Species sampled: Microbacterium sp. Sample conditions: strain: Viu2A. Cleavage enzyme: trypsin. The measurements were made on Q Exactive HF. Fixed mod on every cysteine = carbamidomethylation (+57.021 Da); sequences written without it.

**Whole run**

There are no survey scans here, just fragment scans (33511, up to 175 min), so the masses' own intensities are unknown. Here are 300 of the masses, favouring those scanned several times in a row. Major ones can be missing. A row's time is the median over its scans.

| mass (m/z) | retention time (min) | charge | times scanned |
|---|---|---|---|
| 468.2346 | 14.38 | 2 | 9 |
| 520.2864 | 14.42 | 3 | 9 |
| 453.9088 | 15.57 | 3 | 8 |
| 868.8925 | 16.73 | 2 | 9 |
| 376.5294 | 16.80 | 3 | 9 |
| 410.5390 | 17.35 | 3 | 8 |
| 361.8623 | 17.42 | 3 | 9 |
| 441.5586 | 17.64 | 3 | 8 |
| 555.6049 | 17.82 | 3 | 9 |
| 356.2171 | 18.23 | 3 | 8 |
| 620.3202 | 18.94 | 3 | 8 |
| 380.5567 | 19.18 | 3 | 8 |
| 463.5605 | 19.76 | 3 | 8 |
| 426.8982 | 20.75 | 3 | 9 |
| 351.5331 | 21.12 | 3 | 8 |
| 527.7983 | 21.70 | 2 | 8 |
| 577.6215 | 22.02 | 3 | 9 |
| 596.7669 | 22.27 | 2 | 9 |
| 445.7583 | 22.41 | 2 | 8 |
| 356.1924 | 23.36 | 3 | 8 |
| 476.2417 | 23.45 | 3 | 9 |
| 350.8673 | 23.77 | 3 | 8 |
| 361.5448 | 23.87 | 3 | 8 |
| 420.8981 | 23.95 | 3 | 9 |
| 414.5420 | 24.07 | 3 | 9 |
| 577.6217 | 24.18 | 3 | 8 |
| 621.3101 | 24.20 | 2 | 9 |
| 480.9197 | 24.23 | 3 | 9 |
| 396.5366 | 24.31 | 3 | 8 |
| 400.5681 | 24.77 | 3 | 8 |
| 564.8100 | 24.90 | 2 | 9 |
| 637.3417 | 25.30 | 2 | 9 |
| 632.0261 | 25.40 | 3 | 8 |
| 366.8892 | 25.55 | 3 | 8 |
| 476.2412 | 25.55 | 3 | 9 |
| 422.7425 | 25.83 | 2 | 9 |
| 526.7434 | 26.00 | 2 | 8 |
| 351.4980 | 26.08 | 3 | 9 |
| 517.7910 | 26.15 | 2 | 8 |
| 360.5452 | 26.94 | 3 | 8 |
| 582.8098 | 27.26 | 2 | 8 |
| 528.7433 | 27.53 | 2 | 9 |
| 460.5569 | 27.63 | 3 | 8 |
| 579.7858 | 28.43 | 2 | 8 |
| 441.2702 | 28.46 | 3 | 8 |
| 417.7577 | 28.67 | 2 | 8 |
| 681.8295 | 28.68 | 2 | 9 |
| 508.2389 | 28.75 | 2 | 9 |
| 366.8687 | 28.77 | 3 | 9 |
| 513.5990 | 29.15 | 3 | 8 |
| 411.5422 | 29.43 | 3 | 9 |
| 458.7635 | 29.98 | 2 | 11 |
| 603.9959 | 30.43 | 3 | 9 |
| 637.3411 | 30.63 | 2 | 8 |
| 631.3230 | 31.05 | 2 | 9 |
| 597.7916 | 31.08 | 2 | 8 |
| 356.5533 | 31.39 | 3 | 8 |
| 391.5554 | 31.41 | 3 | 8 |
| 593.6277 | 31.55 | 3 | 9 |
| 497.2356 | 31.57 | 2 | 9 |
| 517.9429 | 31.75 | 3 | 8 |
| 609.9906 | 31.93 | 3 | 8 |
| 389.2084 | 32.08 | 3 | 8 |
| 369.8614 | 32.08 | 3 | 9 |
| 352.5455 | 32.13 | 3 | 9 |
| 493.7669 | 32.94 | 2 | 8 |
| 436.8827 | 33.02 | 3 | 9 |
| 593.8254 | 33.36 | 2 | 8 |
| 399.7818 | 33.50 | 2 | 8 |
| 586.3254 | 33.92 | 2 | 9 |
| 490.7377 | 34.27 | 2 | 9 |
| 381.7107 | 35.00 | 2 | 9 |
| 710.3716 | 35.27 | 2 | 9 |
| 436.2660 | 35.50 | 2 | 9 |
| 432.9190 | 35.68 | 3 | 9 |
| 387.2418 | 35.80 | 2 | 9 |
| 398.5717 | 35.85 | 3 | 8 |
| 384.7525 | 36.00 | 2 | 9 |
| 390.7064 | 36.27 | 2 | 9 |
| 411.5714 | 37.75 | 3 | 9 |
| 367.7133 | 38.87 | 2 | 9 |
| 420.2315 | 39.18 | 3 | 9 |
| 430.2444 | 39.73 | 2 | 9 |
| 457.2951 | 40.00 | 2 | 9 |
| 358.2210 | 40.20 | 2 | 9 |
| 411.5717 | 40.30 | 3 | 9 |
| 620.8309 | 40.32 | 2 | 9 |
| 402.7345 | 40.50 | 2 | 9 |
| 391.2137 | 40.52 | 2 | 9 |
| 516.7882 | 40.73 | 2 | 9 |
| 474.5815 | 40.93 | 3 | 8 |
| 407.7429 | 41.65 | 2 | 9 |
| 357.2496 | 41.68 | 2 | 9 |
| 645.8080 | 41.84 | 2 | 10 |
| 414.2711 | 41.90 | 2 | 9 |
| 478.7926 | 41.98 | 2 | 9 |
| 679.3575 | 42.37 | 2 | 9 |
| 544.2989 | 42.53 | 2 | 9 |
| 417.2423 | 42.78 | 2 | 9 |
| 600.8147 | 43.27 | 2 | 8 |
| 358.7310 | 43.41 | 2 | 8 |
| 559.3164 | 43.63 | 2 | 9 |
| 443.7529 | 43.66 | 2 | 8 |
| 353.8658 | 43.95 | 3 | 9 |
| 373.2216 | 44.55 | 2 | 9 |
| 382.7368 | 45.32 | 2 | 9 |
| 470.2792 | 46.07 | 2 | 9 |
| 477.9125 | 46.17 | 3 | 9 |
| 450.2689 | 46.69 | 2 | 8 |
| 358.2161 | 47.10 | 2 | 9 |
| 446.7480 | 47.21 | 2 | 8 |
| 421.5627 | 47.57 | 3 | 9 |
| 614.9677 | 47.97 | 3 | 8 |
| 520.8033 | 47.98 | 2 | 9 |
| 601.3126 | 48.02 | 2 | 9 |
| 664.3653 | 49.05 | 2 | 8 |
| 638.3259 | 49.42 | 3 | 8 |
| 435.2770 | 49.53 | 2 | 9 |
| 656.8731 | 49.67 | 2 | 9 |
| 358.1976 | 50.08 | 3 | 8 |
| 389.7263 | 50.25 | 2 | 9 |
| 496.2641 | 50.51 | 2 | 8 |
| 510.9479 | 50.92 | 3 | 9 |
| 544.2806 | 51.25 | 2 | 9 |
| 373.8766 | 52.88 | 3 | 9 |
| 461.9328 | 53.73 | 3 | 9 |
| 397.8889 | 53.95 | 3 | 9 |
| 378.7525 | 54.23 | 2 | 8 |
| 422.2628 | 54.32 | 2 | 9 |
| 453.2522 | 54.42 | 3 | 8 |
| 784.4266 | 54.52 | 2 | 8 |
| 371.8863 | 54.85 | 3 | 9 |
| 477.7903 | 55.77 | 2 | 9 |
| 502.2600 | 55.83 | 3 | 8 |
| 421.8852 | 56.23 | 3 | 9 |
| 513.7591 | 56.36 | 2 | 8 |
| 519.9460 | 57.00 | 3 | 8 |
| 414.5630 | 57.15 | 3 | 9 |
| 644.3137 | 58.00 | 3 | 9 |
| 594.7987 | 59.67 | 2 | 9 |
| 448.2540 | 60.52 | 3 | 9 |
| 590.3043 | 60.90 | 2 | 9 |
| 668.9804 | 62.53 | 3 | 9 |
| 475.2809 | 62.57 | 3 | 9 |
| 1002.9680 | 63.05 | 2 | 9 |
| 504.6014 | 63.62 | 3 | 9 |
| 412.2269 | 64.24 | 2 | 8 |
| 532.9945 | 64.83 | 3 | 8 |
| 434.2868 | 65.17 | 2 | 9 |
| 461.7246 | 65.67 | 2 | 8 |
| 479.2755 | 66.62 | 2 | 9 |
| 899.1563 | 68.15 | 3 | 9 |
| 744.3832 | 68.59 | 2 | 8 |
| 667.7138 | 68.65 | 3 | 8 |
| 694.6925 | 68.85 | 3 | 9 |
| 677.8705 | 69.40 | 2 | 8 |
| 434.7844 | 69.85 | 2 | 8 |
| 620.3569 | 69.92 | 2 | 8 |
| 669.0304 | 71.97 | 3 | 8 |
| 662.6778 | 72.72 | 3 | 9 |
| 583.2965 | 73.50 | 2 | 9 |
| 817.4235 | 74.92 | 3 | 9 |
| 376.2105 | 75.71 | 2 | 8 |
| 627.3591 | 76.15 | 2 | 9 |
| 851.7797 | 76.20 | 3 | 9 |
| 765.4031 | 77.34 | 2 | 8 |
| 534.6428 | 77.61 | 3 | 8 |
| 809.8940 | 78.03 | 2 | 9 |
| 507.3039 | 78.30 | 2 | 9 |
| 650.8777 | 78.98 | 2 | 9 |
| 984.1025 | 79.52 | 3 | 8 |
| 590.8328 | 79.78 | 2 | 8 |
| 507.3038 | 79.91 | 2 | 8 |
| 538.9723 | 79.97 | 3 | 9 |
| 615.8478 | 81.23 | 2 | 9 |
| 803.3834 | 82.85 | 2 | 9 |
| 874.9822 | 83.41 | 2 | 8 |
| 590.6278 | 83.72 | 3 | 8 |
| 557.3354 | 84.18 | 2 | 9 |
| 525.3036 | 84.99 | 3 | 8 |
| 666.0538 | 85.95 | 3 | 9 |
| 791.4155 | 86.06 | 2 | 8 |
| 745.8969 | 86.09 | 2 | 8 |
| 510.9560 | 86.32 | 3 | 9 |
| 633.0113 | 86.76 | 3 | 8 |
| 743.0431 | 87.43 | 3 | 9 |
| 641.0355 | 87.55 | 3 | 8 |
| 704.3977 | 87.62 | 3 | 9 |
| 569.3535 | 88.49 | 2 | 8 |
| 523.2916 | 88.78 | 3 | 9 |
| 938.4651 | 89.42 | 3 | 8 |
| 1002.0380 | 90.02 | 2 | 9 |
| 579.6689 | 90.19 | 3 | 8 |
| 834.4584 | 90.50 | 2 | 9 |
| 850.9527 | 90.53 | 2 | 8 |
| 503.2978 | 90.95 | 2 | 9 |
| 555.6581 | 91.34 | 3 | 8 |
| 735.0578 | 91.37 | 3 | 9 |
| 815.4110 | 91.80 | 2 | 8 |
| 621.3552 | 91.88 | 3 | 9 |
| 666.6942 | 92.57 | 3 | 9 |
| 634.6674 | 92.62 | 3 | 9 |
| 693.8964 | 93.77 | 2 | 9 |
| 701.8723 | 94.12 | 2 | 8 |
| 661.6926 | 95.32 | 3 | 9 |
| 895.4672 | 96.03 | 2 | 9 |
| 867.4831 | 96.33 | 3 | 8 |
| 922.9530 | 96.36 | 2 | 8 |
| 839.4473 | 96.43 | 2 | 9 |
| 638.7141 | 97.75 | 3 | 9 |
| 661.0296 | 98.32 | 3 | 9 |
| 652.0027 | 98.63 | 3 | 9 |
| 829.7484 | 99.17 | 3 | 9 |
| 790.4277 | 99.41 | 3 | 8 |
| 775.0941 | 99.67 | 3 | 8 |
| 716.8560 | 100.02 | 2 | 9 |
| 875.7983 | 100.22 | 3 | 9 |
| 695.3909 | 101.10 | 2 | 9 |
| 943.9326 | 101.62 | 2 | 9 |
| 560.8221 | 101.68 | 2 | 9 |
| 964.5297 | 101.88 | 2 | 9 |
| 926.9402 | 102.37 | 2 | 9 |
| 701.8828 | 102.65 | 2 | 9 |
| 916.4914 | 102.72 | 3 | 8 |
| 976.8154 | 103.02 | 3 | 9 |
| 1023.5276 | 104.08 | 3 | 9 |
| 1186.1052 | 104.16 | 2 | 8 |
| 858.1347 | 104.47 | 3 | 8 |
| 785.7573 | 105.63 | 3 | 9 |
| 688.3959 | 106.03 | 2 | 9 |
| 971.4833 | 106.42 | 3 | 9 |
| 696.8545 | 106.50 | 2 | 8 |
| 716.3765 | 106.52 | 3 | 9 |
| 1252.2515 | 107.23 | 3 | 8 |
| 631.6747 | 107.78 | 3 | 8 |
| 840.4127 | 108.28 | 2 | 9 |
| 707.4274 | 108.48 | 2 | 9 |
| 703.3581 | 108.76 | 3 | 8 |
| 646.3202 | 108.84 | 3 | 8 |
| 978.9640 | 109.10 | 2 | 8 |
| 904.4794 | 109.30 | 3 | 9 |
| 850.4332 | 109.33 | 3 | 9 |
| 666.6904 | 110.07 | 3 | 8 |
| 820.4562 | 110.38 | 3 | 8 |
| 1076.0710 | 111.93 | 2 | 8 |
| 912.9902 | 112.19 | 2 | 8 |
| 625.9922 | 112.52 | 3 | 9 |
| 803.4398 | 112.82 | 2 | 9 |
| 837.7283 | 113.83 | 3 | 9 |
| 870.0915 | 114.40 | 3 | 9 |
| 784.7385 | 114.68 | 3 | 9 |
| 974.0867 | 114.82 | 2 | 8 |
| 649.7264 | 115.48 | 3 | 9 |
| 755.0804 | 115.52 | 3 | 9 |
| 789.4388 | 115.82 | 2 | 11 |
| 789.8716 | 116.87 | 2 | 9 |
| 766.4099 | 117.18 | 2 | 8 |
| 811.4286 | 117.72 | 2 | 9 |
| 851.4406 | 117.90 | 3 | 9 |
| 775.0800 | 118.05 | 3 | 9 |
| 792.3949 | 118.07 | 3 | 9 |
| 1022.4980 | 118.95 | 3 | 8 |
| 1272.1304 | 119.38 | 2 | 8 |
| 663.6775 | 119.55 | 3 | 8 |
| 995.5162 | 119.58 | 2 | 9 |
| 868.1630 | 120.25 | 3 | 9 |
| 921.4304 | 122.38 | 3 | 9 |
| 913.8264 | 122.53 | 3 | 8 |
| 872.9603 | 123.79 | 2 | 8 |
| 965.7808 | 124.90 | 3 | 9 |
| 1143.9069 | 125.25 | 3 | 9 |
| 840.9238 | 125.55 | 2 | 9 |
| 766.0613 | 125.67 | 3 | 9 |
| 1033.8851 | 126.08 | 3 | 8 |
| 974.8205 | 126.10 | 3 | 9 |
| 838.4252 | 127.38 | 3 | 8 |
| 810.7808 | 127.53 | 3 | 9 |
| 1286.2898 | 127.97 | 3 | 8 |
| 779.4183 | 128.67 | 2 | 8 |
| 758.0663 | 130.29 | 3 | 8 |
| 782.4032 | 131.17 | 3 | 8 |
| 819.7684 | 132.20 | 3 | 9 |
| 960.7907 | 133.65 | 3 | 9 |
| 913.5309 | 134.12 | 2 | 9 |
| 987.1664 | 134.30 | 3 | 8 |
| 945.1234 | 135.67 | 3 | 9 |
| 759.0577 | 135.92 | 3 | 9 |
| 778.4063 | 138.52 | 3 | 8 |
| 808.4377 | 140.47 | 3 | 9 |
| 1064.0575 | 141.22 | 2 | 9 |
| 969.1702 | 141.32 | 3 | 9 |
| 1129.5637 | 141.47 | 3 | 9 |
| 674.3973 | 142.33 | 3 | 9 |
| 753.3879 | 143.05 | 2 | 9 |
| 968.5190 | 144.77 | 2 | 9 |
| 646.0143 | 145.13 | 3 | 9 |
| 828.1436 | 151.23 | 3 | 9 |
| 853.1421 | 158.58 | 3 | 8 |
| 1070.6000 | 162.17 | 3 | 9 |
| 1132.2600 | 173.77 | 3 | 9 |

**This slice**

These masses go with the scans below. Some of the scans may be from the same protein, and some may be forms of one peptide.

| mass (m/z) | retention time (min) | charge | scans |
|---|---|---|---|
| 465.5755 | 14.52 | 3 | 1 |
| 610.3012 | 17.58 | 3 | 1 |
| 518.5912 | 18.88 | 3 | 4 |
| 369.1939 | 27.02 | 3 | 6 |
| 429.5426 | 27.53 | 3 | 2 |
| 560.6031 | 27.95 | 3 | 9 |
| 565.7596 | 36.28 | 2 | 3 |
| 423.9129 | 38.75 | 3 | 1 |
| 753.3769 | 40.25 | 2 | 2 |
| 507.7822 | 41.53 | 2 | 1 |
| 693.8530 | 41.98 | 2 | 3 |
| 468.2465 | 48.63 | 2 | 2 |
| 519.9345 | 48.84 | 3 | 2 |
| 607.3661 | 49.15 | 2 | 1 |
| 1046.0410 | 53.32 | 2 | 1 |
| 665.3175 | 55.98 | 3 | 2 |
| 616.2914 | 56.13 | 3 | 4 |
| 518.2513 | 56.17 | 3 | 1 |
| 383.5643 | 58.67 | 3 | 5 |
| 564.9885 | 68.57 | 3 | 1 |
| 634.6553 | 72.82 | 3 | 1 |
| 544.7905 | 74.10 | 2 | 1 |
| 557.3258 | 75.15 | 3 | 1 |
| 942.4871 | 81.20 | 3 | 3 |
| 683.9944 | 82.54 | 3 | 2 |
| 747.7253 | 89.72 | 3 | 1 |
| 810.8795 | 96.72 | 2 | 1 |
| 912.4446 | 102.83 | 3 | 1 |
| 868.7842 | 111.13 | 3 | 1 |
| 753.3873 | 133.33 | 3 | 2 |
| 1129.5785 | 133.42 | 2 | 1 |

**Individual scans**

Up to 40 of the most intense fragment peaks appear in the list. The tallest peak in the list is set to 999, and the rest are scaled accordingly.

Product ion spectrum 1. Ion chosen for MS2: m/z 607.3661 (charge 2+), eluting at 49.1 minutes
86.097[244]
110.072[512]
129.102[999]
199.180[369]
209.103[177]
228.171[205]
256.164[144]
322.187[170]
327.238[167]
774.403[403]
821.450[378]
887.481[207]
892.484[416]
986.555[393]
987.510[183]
Leading candidate: KVGELLAERAK
Reliability: weak, 60%
Other contenders: another sequence or form (weak, 40%)
Protein: 50S ribosomal protein L18 (rplR, A0ACD4B450, Microbacterium maritypicum), if the peptide is right
Ion assignments: 986.555: y9, 228.171: b2, 129.102: y1-H2O, 86.097: Imm-L/I

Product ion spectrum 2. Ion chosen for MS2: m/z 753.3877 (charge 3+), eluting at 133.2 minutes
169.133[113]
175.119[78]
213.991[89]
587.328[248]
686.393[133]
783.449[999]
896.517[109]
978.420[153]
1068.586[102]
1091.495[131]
Leading candidate: FGFDIDPDALVGDLPVGVQQR
Reliability: strong, 90%
Protein: ABC transporter ATP-binding protein (NMQ05_06235, A0ACD4B9D9, Microbacterium maritypicum)
Ion assignments: 175.119: y1, 587.328: y5, 686.393: y6, 783.449: y7, 896.517: y8, 1068.586: y10, 978.420: b9, 1091.495: b10

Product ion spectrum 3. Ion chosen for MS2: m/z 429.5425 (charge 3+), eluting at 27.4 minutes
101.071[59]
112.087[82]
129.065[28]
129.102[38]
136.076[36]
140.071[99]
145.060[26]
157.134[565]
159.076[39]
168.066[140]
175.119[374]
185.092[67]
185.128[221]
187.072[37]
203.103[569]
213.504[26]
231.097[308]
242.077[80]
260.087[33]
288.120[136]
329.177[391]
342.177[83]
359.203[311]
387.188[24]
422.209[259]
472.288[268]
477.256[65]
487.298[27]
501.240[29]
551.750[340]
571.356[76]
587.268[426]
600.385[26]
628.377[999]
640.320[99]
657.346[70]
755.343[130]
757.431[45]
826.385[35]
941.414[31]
Leading candidate: LAGSDADYYRR
Reliability: very strong, 99%
Protein: Catalase (NMQ05_17620, A0ACD4B5A3, Microbacterium maritypicum)
Ion assignments: 175.119: y1, 657.346: y4, 422.209: y6++, 551.750: y9++, 587.268: y10++, 185.128: b2, 477.256: y3-NH3, 640.320: y4-NH3, 755.343: y5-NH3, 826.385: y6-NH3, 941.414: y7-NH3, 157.134: a2, 101.071: int AG-CO, 129.065: int AG, 145.060: int GS, 159.076: int DA-CO, 187.072: int DA, 242.077: int GSD-H2O, 260.087: int GSD, 112.087: Imm-R-NH3, 136.076: Imm-Y
Probably mixed in: TEGVIPSR/2 at m/z 429.74, with 231.097: b2, 288.120: b3, 359.203: y3, 387.188: b4, 472.288: y4, 571.356: y5, 628.377: y6

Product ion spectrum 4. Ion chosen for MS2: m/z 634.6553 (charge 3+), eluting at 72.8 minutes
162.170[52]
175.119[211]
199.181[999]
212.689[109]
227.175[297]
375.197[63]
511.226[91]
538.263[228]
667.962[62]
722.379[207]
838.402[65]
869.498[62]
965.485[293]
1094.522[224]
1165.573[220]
Leading candidate: LLAGTSGHAEGWALYAER
Reliability: strong, 90%
Protein: DUF885 domain-containing protein (MLI01_18650, A0A4Y4B987, Microbacterium maritypicum)
Ion assignments: 175.119: y1, 375.197: y3, 538.263: y4, 722.379: y6, 965.485: y8, 1094.522: y9, 1165.573: y10, 838.402: y16++, 227.175: b2, 199.181: a2

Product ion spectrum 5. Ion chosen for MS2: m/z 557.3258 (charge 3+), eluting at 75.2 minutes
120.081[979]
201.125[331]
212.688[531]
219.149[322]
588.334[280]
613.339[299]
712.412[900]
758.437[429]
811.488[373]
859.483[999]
Leading candidate: AANRVTVVTAVDNLVK
Reliability: strong, 90%
Protein: N-acetyl-gamma-glutamyl-phosphate reductase (argC, A0ACD4BA41, Microbacterium maritypicum)
Ion assignments: 588.334: y5, 758.437: y7, 859.483: y8, 613.339: b6, 712.412: b7, 811.488: b8, 201.125: int VT

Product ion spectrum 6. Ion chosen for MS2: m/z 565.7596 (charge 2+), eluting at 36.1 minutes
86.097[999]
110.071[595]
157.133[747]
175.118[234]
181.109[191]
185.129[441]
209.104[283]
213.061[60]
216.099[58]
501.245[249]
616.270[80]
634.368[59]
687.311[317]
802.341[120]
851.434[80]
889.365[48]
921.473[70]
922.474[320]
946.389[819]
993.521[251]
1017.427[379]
Compared with scan 3, this peptide measures about 156.10 Da lighter. Recurring here: scan 3's b2 and y1. Moved by the same mass: scan 3's y4 to 501.245 (y3 here).
Leading candidate: LAGSDADYYR
Reliability: very strong, 99%
Protein: Catalase (NMQ05_17620, A0ACD4B5A3, Microbacterium maritypicum)
Ion assignments: 175.118: y1, 501.245: y3, 616.270: y4, 687.311: y5, 802.341: y6, 889.365: y7, 946.389: y8, 1017.427: y9, 185.129: b2, 157.133: a2, 216.099: int AGS, 86.097: Imm-L/I

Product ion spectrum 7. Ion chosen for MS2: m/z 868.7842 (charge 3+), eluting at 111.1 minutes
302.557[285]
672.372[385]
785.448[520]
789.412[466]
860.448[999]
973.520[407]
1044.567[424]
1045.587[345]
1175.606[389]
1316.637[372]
Leading candidate: RESTVVLTSGDGGGLMAIADLESAVR
Reliability: strong, 90%
Protein: Acetolactate synthase I/II/III large subunit (ilvB, A0A4Y4B804, Microbacterium maritypicum)
Ion assignments: 789.412: y7, 860.448: y8, 1044.567: y10, 1175.606: y11, 672.372: b6, 785.448: b7, 973.520: b9, 1316.637: b14

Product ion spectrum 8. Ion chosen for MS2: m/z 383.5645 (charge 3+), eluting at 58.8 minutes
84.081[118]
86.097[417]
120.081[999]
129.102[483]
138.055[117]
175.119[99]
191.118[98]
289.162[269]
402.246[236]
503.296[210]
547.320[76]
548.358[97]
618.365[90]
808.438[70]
Leading candidate: IKVGTFTLNR
Reliability: very strong, 98%
Protein: Catalase (NMQ05_17620, A0ACD4B5A3, Microbacterium maritypicum)
Ion assignments: 175.119: y1, 289.162: y2, 402.246: y3, 503.296: y4, 808.438: y7, 84.081: Imm-K-NH3, 86.097: Imm-L/I, 120.081: Imm-F

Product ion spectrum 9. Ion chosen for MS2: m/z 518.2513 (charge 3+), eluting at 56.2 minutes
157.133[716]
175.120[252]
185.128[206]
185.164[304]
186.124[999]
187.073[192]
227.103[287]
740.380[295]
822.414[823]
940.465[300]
Leading candidate: IADSPEEAHELWR
Reliability: strong, 90%
Protein: DUF1684 domain-containing protein (MLI01_21750, A0A4Y4BA43, Microbacterium maritypicum)
Ion assignments: 175.120: y1, 740.380: y5, 940.465: y7, 185.128: b2, 157.133: a2, 187.073: int AD, 227.103: int PE

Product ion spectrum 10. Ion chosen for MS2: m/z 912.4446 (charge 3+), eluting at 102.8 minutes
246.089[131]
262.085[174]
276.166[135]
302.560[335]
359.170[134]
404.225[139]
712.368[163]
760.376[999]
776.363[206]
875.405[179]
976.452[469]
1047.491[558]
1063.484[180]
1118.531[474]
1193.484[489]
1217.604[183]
Leading candidate: NM(ox)ITGAAQM(ox)DGAILVVAATDGPMAQTR
Reliability: strong, 90%
Protein: Elongation factor Tu (tuf, A0ACD4B3X4, Microbacterium maritypicum)
Ion assignments: 276.166: y2, 404.225: y3, 760.376: y7, 875.405: y8, 976.452: y9, 1047.491: y10, 1118.531: y11, 1217.604: y12, 262.085: b2, 1193.484: b12

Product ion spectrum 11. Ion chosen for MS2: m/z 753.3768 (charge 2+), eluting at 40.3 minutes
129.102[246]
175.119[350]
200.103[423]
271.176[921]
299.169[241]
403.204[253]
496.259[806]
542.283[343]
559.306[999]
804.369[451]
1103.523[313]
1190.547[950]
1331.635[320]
Leading candidate: AAGVSEAVFDRGGNR
Reliability: strong, 90%
Protein: 50S ribosomal protein L18 (rplR, A0ACD4B450, Microbacterium maritypicum)
Ion assignments: 175.119: y1, 403.204: y4, 559.306: y5, 496.259: y9++, 200.103: b3, 299.169: b4, 1331.635: b14, 542.283: y5-NH3, 804.369: y7-NH3, 1103.523: y10-NH3, 1190.547: y11-NH3, 271.176: a4

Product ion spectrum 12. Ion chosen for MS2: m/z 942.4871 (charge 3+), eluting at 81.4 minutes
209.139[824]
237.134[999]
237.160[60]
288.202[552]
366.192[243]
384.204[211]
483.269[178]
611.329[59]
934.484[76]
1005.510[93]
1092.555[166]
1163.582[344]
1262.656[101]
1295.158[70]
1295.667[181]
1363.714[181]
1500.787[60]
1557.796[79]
Leading candidate: HVFVQLVDDSKGHTVASASTLETDLR
Reliability: very strong, 99%
Protein: 50S ribosomal protein L18 (rplR, A0ACD4B450, Microbacterium maritypicum)
Ion assignments: 288.202: y2, 934.484: y8, 1005.510: y9, 1092.555: y10, 1163.582: y11, 1262.656: y12, 1363.714: y13, 1500.787: y14, 1557.796: y15, 1295.158: y24++, 237.134: b2, 384.204: b3, 483.269: b4, 611.329: b5, 366.192: b3-H2O, 209.139: a2, 1295.667: y24++ isotope

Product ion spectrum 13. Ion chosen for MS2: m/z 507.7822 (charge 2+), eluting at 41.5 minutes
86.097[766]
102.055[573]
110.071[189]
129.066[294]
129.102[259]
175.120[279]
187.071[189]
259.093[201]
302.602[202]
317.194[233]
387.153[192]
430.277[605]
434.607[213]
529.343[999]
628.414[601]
Leading candidate: AGEEVVLAAR
Reliability: very strong, 99%
Protein: tRNA pseudouridine synthase B (truB, A0AAD3X4A1, Microbacterium maritypicum)
Ion assignments: 175.120: y1, 317.194: y3, 430.277: y4, 529.343: y5, 628.414: y6, 129.066: b2, 387.153: b4, 187.071: int GE, 259.093: int EE, 86.097: Imm-L/I, 102.055: Imm-E

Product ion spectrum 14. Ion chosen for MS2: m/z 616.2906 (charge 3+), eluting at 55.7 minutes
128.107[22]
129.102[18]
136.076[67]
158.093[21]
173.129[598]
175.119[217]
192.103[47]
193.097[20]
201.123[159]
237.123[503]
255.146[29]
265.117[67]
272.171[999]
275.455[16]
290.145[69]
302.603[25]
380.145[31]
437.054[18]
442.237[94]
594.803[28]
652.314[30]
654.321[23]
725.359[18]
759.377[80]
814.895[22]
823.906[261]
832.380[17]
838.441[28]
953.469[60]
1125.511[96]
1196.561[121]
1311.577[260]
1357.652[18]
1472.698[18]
Leading candidate: TYDAGDDLAPDGRLDPR
Reliability: strong, 90%
Protein: Acetolactate synthase I/II/III large subunit (ilvB, A0A4Y4B804, Microbacterium maritypicum)
Ion assignments: 175.119: y1, 272.171: y2, 265.117: b2, 380.145: b3, 158.093: y1-NH3, 255.146: y2-NH3, 725.359: y14-H2O++, 237.123: a2, 442.237: int DGRL, 654.321: int PDGRLD, 136.076: Imm-Y

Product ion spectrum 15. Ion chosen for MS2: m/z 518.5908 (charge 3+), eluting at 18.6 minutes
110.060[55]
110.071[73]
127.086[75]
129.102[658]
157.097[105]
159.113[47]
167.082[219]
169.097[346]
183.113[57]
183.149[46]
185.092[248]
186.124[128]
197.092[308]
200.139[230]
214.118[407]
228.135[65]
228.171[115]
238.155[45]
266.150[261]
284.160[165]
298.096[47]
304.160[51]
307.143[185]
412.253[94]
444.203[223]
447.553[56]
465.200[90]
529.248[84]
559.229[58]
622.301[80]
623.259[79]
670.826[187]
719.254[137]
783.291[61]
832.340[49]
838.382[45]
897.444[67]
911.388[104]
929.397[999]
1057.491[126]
Leading candidate: VNPSVKPICDHCK
Reliability: very strong, 99%
Protein: 50S ribosomal protein L36 (rpmJ, A0ACD4B4N1, Microbacterium maritypicum)
Ion assignments: 307.143: y2, 444.203: y3, 559.229: y4, 719.254: y5, 832.340: y6, 929.397: y7, 465.200: y7++, 1057.491: y8, 529.248: y8++, 622.301: y10++, 670.826: y11++, 447.553: y11+++, 214.118: b2, 129.102: y1-H2O, 911.388: y7-H2O, 197.092: b2-NH3, 186.124: a2, 157.097: int PS-CO, 167.082: int PS-H2O, 185.092: int PS, 228.171: int VK, 266.150: int PSV-H2O, 284.160: int PSV, 298.096: int HC, 412.253: int PSVK, 623.259: int PICDH, 783.291: int PICDHC, 110.071: Imm-H

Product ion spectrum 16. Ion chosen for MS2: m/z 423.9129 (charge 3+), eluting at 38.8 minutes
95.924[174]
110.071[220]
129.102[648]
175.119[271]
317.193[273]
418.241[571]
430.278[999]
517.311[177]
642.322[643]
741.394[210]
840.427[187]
Compared with scan 13, this peptide measures about 255.17 Da heavier. The peaks in common include that scan's y1, y3 and y4. Shifted by that mass: scan 13's b4 to 642.322 (b6 here).
Leading candidate: VRAGEEVVLAAR
Reliability: strong, 90%
Protein: tRNA pseudouridine synthase B (truB, A0AAD3X4A1, Microbacterium maritypicum)
Ion assignments: 175.119: y1, 317.193: y3, 430.278: y4, 642.322: b6, 741.394: b7, 418.241: parent-NH3+++

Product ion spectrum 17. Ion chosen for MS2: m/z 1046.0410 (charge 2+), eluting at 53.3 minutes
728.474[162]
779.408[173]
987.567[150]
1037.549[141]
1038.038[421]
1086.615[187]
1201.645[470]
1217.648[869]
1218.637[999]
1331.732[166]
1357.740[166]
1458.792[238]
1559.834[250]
Leading candidate: IGANYNQLPVNQPHAAEVR
Reliability: weak, 60%
Other contenders: another sequence or form (weak, 40%)
Protein: Catalase (NMQ05_17620, A0ACD4B5A3, Microbacterium maritypicum), if the peptide is right
Ion assignments: 779.408: y7, 1217.648: y11, 1458.792: y13

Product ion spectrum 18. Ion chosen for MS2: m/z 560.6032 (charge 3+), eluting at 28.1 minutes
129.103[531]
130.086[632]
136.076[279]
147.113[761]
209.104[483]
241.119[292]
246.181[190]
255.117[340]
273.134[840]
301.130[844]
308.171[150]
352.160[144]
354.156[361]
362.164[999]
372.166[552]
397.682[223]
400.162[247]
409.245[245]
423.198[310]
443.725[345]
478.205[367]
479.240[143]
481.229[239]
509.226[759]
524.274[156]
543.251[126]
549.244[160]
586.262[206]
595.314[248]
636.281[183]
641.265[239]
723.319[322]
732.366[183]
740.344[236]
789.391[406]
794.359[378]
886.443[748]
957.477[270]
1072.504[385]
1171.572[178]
Leading candidate: HYAHVDAPGHADYVK
Reliability: very strong, 99%
Protein: Elongation factor Tu (tuf, A0ACD4B3X4, Microbacterium maritypicum)
Ion assignments: 147.113: y1, 246.181: y2, 409.245: y3, 524.274: y4, 595.314: y5, 732.366: y6, 789.391: y7, 886.443: y8, 443.725: y8++, 957.477: y9, 479.240: y9++, 1072.504: y10, 1171.572: y11, 301.130: b2, 372.166: b3, 509.226: b4, 255.117: b4++, 723.319: b6, 362.164: b6++, 794.359: b7, 397.682: b7++, 543.251: b10++, 636.281: b12++, 129.103: y1-H2O, 130.086: y1-NH3, 354.156: b3-H2O, 273.134: a2, 481.229: a4, 209.104: int AH, 308.171: int AHV, 352.160: int HVD, 423.198: int AHVD, 478.205: int PGHAD, 641.265: int PGHADY, 136.076: Imm-Y

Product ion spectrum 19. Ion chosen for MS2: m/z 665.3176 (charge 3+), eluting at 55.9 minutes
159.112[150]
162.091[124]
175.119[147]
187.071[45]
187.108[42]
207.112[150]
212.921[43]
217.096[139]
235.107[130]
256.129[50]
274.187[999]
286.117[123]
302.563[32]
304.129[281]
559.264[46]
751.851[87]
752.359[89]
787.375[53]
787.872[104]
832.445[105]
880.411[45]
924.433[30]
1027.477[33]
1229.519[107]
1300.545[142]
Leading candidate: FSSVAGEQGSPDTWRDVR
Reliability: strong, 90%
Protein: Catalase (NMQ05_17620, A0ACD4B5A3, Microbacterium maritypicum)
Ion assignments: 175.119: y1, 274.187: y2, 832.445: y6, 751.851: y13++, 787.375: y14++, 880.411: y16++, 235.107: b2, 217.096: b2-H2O, 304.129: b3-H2O, 207.112: a2, 159.112: int SV-CO, 187.071: int GE, 187.108: int SV, 559.264: int DTWR, 752.359: y13++ isotope

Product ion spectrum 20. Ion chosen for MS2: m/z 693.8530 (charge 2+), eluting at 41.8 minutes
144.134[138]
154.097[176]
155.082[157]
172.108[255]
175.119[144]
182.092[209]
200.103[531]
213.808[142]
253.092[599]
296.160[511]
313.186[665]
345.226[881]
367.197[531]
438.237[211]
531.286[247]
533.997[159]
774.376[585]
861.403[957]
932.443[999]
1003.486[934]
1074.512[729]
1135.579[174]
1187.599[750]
Leading candidate: QALAAASGADADGIR
Reliability: very strong, 99%
Protein: N-acetyl-gamma-glutamyl-phosphate reductase (argC, A0ACD4BA41, Microbacterium maritypicum)
Ion assignments: 175.119: y1, 345.226: y3, 531.286: y5, 774.376: y8, 861.403: y9, 932.443: y10, 1003.486: y11, 1074.512: y12, 1187.599: y13, 200.103: b2, 313.186: b3, 182.092: b2-H2O, 296.160: b3-NH3, 367.197: b4-NH3, 438.237: b5-NH3, 172.108: a2

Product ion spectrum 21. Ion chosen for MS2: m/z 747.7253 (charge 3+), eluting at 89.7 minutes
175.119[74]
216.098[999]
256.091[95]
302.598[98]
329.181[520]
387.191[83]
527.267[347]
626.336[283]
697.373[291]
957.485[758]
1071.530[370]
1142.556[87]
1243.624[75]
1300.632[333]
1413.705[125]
Leading candidate: TNLLGSEILGTANPYAVGGTHR
Reliability: very strong, 99%
Protein: N-acetyl-gamma-glutamyl-phosphate reductase (argC, A0ACD4BA41, Microbacterium maritypicum)
Ion assignments: 175.119: y1, 527.267: y5, 626.336: y6, 697.373: y7, 957.485: y9, 1071.530: y10, 1142.556: y11, 1243.624: y12, 1300.632: y13, 1413.705: y14, 216.098: b2, 329.181: b3

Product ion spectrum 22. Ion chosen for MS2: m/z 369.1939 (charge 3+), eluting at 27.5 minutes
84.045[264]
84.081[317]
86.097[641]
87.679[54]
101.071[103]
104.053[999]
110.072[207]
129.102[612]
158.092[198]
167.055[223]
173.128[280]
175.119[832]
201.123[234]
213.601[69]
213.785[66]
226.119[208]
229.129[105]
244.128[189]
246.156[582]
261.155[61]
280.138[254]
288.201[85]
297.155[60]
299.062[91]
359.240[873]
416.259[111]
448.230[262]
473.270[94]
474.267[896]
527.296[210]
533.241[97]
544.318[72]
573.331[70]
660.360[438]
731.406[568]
Leading candidate: MDKASVDLAR
Reliability: very strong, 99%
Protein: Type 1 glutamine amidotransferase (NMQ05_13820, A0ACD4B430, Microbacterium maritypicum)
Ion assignments: 175.119: y1, 246.156: y2, 359.240: y3, 474.267: y4, 573.331: y5, 660.360: y6, 731.406: y7, 533.241: b5, 158.092: y1-NH3, 229.129: y2-NH3, 244.128: int DK, 84.081: Imm-K-NH3, 86.097: Imm-L/I, 104.053: Imm-M

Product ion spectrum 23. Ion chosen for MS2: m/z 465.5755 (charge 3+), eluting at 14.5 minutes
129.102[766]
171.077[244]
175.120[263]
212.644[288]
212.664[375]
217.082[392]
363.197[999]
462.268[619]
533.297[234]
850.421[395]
Leading candidate: TDTLKSESAVSTR
Reliability: strong, 90%
Protein: Sugar ABC transporter permease (MLI01_04570, A0A4Y4B4E5, Microbacterium maritypicum)
Ion assignments: 175.120: y1, 363.197: y3, 462.268: y4, 533.297: y5, 217.082: b2

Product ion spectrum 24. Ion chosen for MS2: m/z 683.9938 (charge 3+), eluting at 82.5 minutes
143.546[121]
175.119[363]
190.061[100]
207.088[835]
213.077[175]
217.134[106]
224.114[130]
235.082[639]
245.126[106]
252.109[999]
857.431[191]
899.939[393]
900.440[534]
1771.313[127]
Leading candidate: HNPFYTNYRPQFYFR
Reliability: weak, 60%
Other contenders: another sequence or form (weak, 40%)
Protein: Elongation factor Tu (tuf, A0ACD4B3X4, Microbacterium maritypicum), if the peptide is right
Ion assignments: 175.119: y1, 857.431: y6, 899.939: y13++, 252.109: b2, 235.082: b2-NH3, 224.114: a2, 217.134: int PF-CO, 245.126: int PF, 900.440: y13++ isotope

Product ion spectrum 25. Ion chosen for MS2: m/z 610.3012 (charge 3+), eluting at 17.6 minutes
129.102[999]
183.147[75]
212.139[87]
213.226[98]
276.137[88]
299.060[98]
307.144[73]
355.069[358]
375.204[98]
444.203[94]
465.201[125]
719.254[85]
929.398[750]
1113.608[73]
Relative to scan 15, this peptide measures about 275.13 Da heavier. Recurring here: that scan's y2, y3, y5, y7 and y7++.
Leading candidate: M(ox)KVNPSVKPICDHCK
Reliability: strong, 90%
Protein: 50S ribosomal protein L36 (rpmJ, A0ACD4B4N1, Microbacterium maritypicum)
Ion assignments: 307.144: y2, 444.203: y3, 719.254: y5, 929.398: y7, 465.201: y7++, 276.137: b2, 375.204: b3, 129.102: y1-H2O, 212.139: b2-CH4SO

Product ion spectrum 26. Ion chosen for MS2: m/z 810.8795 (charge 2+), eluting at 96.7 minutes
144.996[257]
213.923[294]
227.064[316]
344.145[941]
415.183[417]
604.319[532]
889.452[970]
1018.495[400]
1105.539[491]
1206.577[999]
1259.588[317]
Leading candidate: (ac)-SDVATSEGLDWATAR
Reliability: strong, 90%
Protein: Hotdog fold thioesterase (PWF71_08320, A0AAJ6AQS2, Microbacterium maritypicum)
Ion assignments: 604.319: y5, 889.452: y8, 1018.495: y9, 1206.577: y11, 344.145: b3, 415.183: b4, 227.064: b2-H2O

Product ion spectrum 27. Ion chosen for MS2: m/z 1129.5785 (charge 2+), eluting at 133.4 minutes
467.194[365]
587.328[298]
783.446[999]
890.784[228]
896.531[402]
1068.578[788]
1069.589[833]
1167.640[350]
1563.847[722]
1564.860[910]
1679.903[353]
Same neutral mass as scan 2, in a different charge state and at about the same time. Shared peaks include that scan's y5, y7, y8 and y10.
Leading candidate: FGFDIDPDALVGDLPVGVQQR
Reliability: strong, 90%
Protein: ABC transporter ATP-binding protein (NMQ05_06235, A0ACD4B9D9, Microbacterium maritypicum)
Ion assignments: 587.328: y5, 783.446: y7, 896.531: y8, 1068.578: y10, 1167.640: y11, 1563.847: y15, 467.194: b4, 1069.589: y10 isotope, 1564.860: y15 isotope

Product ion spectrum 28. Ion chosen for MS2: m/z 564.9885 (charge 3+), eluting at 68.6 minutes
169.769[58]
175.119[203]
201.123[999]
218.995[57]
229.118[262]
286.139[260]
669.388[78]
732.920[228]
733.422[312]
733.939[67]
Leading candidate: DLGASLGVGGHLTALRR
Reliability: weak, 60%
Other contenders: another sequence or form (weak, 40%)
Protein: tRNA pseudouridine synthase B (truB, A0AAD3X4A1, Microbacterium maritypicum), if the peptide is right
Ion assignments: 175.119: y1, 732.920: y15++, 229.118: b2, 286.139: b3, 201.123: a2, 733.422: y15++ isotope

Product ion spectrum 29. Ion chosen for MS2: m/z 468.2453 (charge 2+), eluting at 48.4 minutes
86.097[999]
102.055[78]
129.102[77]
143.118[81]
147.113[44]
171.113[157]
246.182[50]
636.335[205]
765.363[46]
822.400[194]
Leading candidate: LGEGGFEVK
Reliability: very strong, 99%
Protein: ABC transporter ATP-binding protein (NMQ05_06235, A0ACD4B9D9, Microbacterium maritypicum)
Ion assignments: 147.113: y1, 246.182: y2, 636.335: y6, 822.400: y8, 171.113: b2, 129.102: y1-H2O, 143.118: a2, 86.097: Imm-L/I, 102.055: Imm-E

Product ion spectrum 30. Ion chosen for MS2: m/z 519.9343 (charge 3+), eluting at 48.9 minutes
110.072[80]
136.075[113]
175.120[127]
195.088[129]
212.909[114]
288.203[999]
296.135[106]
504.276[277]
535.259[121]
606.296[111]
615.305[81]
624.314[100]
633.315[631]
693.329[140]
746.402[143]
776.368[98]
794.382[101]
Leading candidate: GHTVASASTLETDLR
Reliability: very strong, 99%
Protein: 50S ribosomal protein L18 (rplR, A0ACD4B450, Microbacterium maritypicum)
Ion assignments: 175.120: y1, 288.203: y2, 504.276: y4, 633.315: y5, 746.402: y6, 195.088: b2, 296.135: b3, 624.314: b7, 615.305: y5-H2O, 535.259: b6-H2O, 606.296: b7-H2O, 693.329: b8-H2O, 794.382: b9-H2O, 110.072: Imm-H

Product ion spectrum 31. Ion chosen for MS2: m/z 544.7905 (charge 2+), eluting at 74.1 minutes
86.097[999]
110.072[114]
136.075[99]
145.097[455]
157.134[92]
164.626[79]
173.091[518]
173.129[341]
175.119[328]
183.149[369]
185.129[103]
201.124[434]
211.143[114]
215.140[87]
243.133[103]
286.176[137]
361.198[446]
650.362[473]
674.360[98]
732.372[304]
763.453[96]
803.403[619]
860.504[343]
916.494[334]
Leading candidate: TAIEVVDWR
Reliability: weak, 60%
Other contenders: TAIAWEELR (very weak, 35%)
The evidence is split between these peptides.
Protein: DUF1684 domain-containing protein (MLI01_21750, A0A4Y4BA43, Microbacterium maritypicum), if the peptide is right
Ion assignments for the first candidate: 175.119: y1, 361.198: y2, 674.360: y5, 803.403: y6, 916.494: y7, 173.091: b2, 286.176: b3, 145.097: a2, 157.134: int AI-CO, 185.129: int AI, 215.140: int IE-CO, 243.133: int IE, 86.097: Imm-L/I

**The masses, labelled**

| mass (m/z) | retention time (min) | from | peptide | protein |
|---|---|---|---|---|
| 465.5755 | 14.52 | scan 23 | TDTLKSESAVSTR | Sugar ABC transporter permease (A0A4Y4B4E5) |
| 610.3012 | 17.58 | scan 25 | M(ox)KVNPSVKPICDHCK | rpmJ |
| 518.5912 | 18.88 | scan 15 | VNPSVKPICDHCK | rpmJ |
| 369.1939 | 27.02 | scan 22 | MDKASVDLAR | Type 1 glutamine amidotransferase (A0ACD4B430) |
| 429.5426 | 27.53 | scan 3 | LAGSDADYYRR | Catalase (A0ACD4B5A3) |
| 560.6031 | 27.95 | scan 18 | HYAHVDAPGHADYVK | tuf |
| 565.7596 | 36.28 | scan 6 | LAGSDADYYR | Catalase (A0ACD4B5A3) |
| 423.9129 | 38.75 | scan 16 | VRAGEEVVLAAR | truB |
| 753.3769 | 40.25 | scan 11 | AAGVSEAVFDRGGNR | rplR |
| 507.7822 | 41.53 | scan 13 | AGEEVVLAAR | truB |
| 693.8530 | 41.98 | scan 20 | QALAAASGADADGIR | argC |
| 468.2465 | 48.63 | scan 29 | LGEGGFEVK | ABC transporter ATP-binding protein (A0ACD4B9D9) |
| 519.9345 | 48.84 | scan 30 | GHTVASASTLETDLR | rplR |
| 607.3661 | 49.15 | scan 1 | KVGELLAERAK (uncertain) | rplR, if the peptide is right |
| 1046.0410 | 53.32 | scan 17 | IGANYNQLPVNQPHAAEVR (uncertain) | Catalase (A0ACD4B5A3), if the peptide is right |
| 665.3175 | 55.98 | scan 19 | FSSVAGEQGSPDTWRDVR | Catalase (A0ACD4B5A3) |
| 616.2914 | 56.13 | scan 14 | TYDAGDDLAPDGRLDPR | ilvB |
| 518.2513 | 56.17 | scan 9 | IADSPEEAHELWR | DUF1684 domain-containing protein (A0A4Y4BA43) |
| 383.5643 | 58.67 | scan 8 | IKVGTFTLNR | Catalase (A0ACD4B5A3) |
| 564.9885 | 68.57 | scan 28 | DLGASLGVGGHLTALRR (uncertain) | truB, if the peptide is right |
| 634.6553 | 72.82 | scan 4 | LLAGTSGHAEGWALYAER | DUF885 domain-containing protein (A0A4Y4B987) |
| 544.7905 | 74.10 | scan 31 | TAIEVVDWR (uncertain) | DUF1684 domain-containing protein (A0A4Y4BA43), if the peptide is right |
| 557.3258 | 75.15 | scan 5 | AANRVTVVTAVDNLVK | argC |
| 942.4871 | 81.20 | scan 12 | HVFVQLVDDSKGHTVASASTLETDLR | rplR |
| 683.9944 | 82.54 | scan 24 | HNPFYTNYRPQFYFR (uncertain) | tuf, if the peptide is right |
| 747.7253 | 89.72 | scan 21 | TNLLGSEILGTANPYAVGGTHR | argC |
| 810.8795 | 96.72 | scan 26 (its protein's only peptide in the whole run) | (ac)-SDVATSEGLDWATAR | Hotdog fold thioesterase (A0AAJ6AQS2) (rests on one peptide) |
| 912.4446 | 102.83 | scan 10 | NM(ox)ITGAAQM(ox)DGAILVVAATDGPMAQTR | tuf |
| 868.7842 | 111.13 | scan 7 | RESTVVLTSGDGGGLMAIADLESAVR | ilvB |
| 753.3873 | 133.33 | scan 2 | FGFDIDPDALVGDLPVGVQQR | ABC transporter ATP-binding protein (A0ACD4B9D9) |
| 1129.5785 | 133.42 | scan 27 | FGFDIDPDALVGDLPVGVQQR | ABC transporter ATP-binding protein (A0ACD4B9D9) |

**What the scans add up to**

- Scans 2, 27 and 29: 2 peptides of ABC transporter ATP-binding protein (NMQ05_06235, A0ACD4B9D9, Microbacterium maritypicum). These scans cover residues 127-147 and 250-258 of its 504 residues.
- Scans 3, 6, 8 and 19: 4 peptides of Catalase (NMQ05_17620, A0ACD4B5A3, Microbacterium maritypicum). These scans cover residues 91-108, 231-241 and 289-298 of its 483 residues. Scan 17 may belong here too.
- Scans 5, 20 and 21: 3 peptides of N-acetyl-gamma-glutamyl-phosphate reductase (argC, A0ACD4BA41, Microbacterium maritypicum). These scans cover residues 190-211, 218-232 and 306-321 of its 350 residues.
- Scans 7 and 14: 2 peptides of Acetolactate synthase I/II/III large subunit (ilvB, A0A4Y4B804, Microbacterium maritypicum). These scans cover residues 344-360 and 424-449 of its 549 residues.
- Scans 10 and 18: 2 peptides of Elongation factor Tu (tuf, A0ACD4B3X4, Microbacterium maritypicum). These scans cover residues 79-120 of its 396 residues. Scan 24 may belong here too.
- Scans 11, 12 and 30: 3 peptides of 50S ribosomal protein L18 (rplR, A0ACD4B450, Microbacterium maritypicum). These scans cover residues 38-63 and 86-100 of its 119 residues. Scan 1 may belong here too.
- Scans 13 and 16: 2 peptides of tRNA pseudouridine synthase B (truB, A0AAD3X4A1, Microbacterium maritypicum). These scans cover residues 136-147 of its 297 residues. Scan 28 may belong here too.
- Scans 15 and 25: 2 peptides of 50S ribosomal protein L36 (rpmJ, A0ACD4B4N1, Microbacterium maritypicum). These scans cover residues 1-15 of its 38 residues.